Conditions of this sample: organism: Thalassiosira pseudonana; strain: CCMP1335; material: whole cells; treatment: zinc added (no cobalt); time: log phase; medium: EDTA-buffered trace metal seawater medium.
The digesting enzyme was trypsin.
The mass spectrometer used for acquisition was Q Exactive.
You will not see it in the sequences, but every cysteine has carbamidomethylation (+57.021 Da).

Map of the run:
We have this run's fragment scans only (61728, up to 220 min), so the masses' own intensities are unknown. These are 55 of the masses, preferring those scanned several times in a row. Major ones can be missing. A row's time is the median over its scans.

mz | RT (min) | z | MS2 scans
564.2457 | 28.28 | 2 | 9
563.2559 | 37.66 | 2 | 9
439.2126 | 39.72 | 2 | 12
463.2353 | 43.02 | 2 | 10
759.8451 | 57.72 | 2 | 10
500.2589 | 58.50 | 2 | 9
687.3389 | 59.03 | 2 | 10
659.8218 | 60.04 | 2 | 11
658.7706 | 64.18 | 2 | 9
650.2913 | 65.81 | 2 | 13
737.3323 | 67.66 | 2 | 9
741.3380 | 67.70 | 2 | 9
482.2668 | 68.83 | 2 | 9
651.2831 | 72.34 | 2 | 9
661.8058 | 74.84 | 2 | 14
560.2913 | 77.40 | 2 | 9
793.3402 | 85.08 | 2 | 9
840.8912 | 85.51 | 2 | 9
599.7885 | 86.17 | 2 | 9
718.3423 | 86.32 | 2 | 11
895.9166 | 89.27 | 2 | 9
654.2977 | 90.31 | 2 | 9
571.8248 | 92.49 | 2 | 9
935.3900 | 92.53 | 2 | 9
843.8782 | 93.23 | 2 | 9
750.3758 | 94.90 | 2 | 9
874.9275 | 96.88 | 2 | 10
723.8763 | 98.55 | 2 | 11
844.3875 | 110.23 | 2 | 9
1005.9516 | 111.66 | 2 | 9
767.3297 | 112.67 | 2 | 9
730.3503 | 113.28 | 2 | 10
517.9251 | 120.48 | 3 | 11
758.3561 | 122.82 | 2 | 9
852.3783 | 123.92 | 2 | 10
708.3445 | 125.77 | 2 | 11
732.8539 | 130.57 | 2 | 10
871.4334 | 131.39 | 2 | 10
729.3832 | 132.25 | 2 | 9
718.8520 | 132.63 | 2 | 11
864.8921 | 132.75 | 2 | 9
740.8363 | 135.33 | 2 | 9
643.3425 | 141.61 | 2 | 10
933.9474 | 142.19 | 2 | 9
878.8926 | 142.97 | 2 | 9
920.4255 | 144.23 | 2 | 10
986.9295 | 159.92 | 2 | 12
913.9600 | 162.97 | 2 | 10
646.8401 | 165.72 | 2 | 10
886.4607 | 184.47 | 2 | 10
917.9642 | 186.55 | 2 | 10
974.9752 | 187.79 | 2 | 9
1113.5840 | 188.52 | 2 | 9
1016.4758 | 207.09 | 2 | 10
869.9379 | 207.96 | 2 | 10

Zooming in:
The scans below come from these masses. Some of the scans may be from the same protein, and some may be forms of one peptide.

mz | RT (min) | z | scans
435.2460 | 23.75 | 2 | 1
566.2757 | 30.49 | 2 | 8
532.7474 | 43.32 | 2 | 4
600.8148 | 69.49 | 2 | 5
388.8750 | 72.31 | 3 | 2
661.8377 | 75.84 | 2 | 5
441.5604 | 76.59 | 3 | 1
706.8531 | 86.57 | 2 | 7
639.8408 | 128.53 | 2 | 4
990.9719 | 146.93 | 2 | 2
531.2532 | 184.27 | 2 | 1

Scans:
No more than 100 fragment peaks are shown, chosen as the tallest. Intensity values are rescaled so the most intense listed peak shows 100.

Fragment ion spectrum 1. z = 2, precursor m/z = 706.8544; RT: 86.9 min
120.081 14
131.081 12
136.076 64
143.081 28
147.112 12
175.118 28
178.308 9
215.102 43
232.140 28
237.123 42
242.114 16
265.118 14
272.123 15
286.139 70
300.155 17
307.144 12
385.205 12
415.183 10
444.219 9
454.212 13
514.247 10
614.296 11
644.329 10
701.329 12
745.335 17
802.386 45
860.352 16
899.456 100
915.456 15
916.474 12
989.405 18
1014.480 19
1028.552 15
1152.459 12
Shortlist: {"VDALDPSAVTPDGR": "confident"}
Source protein: Cytochrome c peroxidase, mitochondrial (THAPS_35409, B5YMA2, Thalassiosira pseudonana)
Fragment ions: y1 at 175.118 | b2 at 215.102 | y2 at 232.140 | b3 at 286.139 | internal-DAL at 300.155 | internal-DALD at 415.183 | y4 at 444.219 | b5 at 514.247 | y6 at 644.329 | y9 at 899.456 | y10 at 1014.480
Probable co-eluting peptide: GTTYEDAGYFCK, 2+, precursor 706.29. Ions: y1 at 147.112 | y2 at 307.144 | y3 at 454.212 | y6 at 745.335 | y7 at 860.352 | y8 at 989.405 | y9 at 1152.459

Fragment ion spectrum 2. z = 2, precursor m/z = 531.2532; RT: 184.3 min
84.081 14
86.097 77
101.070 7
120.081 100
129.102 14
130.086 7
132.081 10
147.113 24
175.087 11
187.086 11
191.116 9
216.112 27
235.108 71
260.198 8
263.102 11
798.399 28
Shortlist: {"DFEDFFLK isolated at M+1": "leaning"}
Source protein: RNA helicase (THAPSDRAFT_21498, B8BVK5, Thalassiosira pseudonana), if the peptide is right
Fragment ions: K-NH3 immonium at 84.081 | L/I immonium at 86.097 | F immonium at 120.081 | y1-H2O at 129.102 | y1-NH3 at 130.086 | y1 at 147.113 | a2 at 235.108 | y2 at 260.198 | b2 at 263.102 | y6 at 798.399

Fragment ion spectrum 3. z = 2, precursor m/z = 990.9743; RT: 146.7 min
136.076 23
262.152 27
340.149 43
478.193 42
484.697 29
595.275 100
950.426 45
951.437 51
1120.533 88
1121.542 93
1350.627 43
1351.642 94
Shortlist: {"HGLGTEGHASDTCKQRAR": "tentative", "QVESSVTEGLSESQAWSR isolated at M+1": "doubtful"}
The fragments do not clearly separate these candidates.
Source protein: Sulfotransferase domain-containing protein (THAPSDRAFT_21416, B8BV62, Thalassiosira pseudonana), if the peptide is right
Fragment ions for the leading candidate: b6 at 595.275 | y9 at 1121.542

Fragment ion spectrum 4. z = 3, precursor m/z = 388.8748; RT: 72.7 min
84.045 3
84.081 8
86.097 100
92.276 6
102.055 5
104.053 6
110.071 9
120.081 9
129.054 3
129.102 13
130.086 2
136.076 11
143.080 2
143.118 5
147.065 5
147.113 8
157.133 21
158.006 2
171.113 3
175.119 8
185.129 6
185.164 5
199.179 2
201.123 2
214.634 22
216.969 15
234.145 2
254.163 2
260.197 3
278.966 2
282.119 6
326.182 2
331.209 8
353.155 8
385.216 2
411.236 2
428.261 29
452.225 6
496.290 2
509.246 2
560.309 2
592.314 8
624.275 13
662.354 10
Shortlist: {"SGHAVGDIPGVR": "confident"}
Source protein: RS23, ribosomal protein 23 40S small ribosomal subunit (RS23, B8C1Z7, Thalassiosira pseudonana)
Fragment ions: L/I immonium at 86.097 | H immonium at 110.071 | internal-AV-CO at 143.118 | internal-AV at 171.113 | y1 at 175.119 | y4^2 at 214.634 | b3 at 282.119 | y3 at 331.209 | b4 at 353.155 | y4-NH3 at 411.236 | y4 at 428.261 | b5 at 452.225 | b6 at 509.246 | b7 at 624.275

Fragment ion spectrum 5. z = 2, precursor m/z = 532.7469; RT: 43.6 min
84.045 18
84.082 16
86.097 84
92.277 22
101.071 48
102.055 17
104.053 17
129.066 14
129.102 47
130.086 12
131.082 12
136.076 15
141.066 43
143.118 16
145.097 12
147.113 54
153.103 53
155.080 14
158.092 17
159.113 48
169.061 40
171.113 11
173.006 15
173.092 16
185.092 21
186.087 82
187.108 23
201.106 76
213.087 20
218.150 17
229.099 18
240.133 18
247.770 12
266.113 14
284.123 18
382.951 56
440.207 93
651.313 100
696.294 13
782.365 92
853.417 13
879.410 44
Shortlist: {"ANPMGGSTMAK": "confident"}
Source protein: RS23, ribosomal protein 23 40S small ribosomal subunit (RS23, B8C1Z7, Thalassiosira pseudonana)
Fragment ions: K-NH3 immonium at 84.082 | M immonium at 104.053 | y1-H2O at 129.102 | y1-NH3 at 130.086 | y1 at 147.113 | a2 at 158.092 | b2-NH3 at 169.061 | b2 at 186.087 | internal-PM-CO at 201.106 | y2 at 218.150 | internal-PM at 229.099 | b3-NH3 at 266.113 | y9^2 at 440.207 | y7 at 651.313 | y9 at 879.410

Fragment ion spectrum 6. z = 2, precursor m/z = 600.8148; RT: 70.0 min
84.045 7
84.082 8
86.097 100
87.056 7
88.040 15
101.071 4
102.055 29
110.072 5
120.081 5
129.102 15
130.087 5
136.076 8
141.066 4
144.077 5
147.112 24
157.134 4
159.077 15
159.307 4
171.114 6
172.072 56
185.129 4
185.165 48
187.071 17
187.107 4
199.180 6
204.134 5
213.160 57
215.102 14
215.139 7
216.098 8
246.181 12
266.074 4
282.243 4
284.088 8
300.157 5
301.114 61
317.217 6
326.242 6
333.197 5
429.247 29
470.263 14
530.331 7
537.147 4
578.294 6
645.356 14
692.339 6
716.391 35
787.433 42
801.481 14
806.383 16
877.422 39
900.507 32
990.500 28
Shortlist: {"NGELAADGNIVK": "confident"}
Source protein: RL10, ribosomal protein 10 60S large ribosomal subunit (RL10, B8C3Y3, Thalassiosira pseudonana)
Fragment ions: E-H2O immonium at 84.045 | K-NH3 immonium at 84.082 | L/I immonium at 86.097 | a1 at 87.056 | D immonium at 88.040 | E immonium at 102.055 | y1-H2O at 129.102 | y1-NH3 at 130.087 | a2 at 144.077 | y1 at 147.112 | internal-LA-CO at 157.134 | internal-GE-CO at 159.077 | b2 at 172.072 | internal-LA at 185.129 | internal-IV-CO at 185.165 | internal-GE at 187.071 | internal-IV at 213.160 | y2 at 246.181 | b3-NH3 at 284.088 | internal-GEL at 300.157 | b3 at 301.114 | y5 at 530.331 | y6 at 645.356 | y7 at 716.391 | y8 at 787.433 | y9 at 900.507

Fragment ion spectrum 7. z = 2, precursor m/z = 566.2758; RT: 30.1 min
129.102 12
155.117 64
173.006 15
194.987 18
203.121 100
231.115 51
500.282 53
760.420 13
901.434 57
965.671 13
Shortlist: {"VMANTDPNAAK": "tentative"}
Source protein: Uncharacterized protein (THAPSDRAFT_22109, B8C128, Thalassiosira pseudonana), if the peptide is right
Fragment ions: y1-H2O at 129.102 | a2 at 203.121 | b2 at 231.115 | y5 at 500.282 | y9 at 901.434

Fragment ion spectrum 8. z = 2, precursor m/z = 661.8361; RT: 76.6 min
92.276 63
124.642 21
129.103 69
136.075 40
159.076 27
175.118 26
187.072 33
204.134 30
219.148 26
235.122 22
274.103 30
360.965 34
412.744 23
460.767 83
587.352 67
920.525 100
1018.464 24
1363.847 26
Shortlist: {"DASEPHVVEAIR": "fairly confident"}
Source protein: RL10, ribosomal protein 10 60S large ribosomal subunit (RL10, B8C3Y3, Thalassiosira pseudonana)
Fragment ions: a2 at 159.076 | y1 at 175.118 | b2 at 187.072 | b3 at 274.103 | y8^2 at 460.767 | y5 at 587.352 | y8 at 920.525

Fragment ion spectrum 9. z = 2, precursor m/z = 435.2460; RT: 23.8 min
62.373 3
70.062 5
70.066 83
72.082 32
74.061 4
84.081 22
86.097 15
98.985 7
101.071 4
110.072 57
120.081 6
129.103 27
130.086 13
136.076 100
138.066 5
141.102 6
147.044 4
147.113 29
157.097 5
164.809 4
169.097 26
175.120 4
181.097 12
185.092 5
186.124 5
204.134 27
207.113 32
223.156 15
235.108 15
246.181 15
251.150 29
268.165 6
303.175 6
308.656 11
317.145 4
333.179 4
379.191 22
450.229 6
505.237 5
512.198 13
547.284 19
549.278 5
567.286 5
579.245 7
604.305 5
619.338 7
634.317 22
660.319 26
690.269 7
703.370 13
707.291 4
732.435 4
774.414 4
Shortlist: {"HLTNTVGK": "confident"}
Source protein: RL10, ribosomal protein 10 60S large ribosomal subunit (RL10, B8C3Y3, Thalassiosira pseudonana)
Fragment ions: V immonium at 72.082 | T immonium at 74.061 | K-NH3 immonium at 84.081 | L/I immonium at 86.097 | H immonium at 110.072 | y1-H2O at 129.103 | y1-NH3 at 130.086 | y1 at 147.113 | y2-H2O at 186.124 | y2 at 204.134 | a2 at 223.156 | b2 at 251.150 | internal-TNT at 317.145 | b5-H2O at 549.278 | b5 at 567.286 | y6 at 619.338

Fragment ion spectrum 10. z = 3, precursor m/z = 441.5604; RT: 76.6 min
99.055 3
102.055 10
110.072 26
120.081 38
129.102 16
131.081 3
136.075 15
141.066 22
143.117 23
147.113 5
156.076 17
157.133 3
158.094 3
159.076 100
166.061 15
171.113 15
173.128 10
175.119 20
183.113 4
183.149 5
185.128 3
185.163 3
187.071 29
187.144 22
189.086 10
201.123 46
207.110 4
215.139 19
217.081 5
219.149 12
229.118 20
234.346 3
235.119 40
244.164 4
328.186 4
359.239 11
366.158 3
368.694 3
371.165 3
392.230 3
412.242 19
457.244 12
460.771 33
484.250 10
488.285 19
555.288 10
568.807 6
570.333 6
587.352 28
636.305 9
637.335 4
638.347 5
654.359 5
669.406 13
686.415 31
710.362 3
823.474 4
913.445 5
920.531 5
Same neutral mass as scan 8, in a different charge state and at about the same time. Recurring here: scan 8's b2, y1, y5, y8 and y8^2.
Shortlist: {"DASEPHVVEAIR": "confident"}
Source protein: RL10, ribosomal protein 10 60S large ribosomal subunit (RL10, B8C3Y3, Thalassiosira pseudonana)
Fragment ions: E immonium at 102.055 | H immonium at 110.072 | internal-AI-CO at 157.133 | y1-NH3 at 158.094 | a2 at 159.076 | y1 at 175.119 | internal-AI at 185.128 | b2 at 187.071 | internal-SE-CO at 189.086 | internal-VE-CO at 201.123 | internal-SE at 217.081 | internal-VE at 229.118 | internal-PH at 235.119 | internal-VVE at 328.186 | y3 at 359.239 | y7^2 at 412.242 | y8^2 at 460.771 | y4 at 488.285 | y10^2 at 568.807 | y5-NH3 at 570.333 | y5 at 587.352 | y6 at 686.415 | y7 at 823.474 | y8 at 920.531

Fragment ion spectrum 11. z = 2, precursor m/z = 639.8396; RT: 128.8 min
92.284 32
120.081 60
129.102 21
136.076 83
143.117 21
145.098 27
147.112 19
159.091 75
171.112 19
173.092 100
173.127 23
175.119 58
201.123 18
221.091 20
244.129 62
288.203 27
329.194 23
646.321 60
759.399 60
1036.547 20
Shortlist: {"TAAYIIPCLEK": "confident"}
Source protein: RNA helicase (THAPSDRAFT_21498, B8BVK5, Thalassiosira pseudonana)
Fragment ions: y1-H2O at 129.102 | Y immonium at 136.076 | a2 at 145.098 | y1 at 147.112 | b2 at 173.092 | b3 at 244.129 | y5 at 646.321 | y6 at 759.399

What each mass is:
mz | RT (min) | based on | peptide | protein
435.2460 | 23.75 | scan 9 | HLTNTVGK | RL10
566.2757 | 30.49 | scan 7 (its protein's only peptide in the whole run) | VMANTDPNAAK (uncertain) | Uncharacterized protein (B8C128), if the peptide is right (rests on one peptide)
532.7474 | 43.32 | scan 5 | ANPMGGSTMAK | RS23
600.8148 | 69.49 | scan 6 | NGELAADGNIVK | RL10
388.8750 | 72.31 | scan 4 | SGHAVGDIPGVR | RS23
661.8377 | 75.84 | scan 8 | DASEPHVVEAIR | RL10
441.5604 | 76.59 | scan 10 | DASEPHVVEAIR | RL10
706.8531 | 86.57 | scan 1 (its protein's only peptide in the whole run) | VDALDPSAVTPDGR | Cytochrome c peroxidase, mitochondrial (B5YMA2) (rests on one peptide)
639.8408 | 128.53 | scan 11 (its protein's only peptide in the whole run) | TAAYIIPCLEK | RNA helicase (B8BVK5) (rests on one peptide)
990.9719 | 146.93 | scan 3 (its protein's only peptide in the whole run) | HGLGTEGHASDTCKQRAR (uncertain) | Sulfotransferase domain-containing protein (B8BV62), if the peptide is right (rests on one peptide)
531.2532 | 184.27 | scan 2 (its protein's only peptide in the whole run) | DFEDFFLK isolated at M+1 (uncertain) | RNA helicase (B8BVK5), if the peptide is right (rests on one peptide)

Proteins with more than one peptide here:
- Scans 4 and 5: 2 peptides of RS23, ribosomal protein 23 40S small ribosomal subunit (RS23, B8C1Z7, Thalassiosira pseudonana). These scans cover residues 38-48 and 108-119 of its 143 residues.
- Scans 6, 8, 9 and 10: 3 peptides of RL10, ribosomal protein 10 60S large ribosomal subunit (RL10, B8C3Y3, Thalassiosira pseudonana). These scans cover residues 75-82, 142-153 and 187-198 of its 217 residues.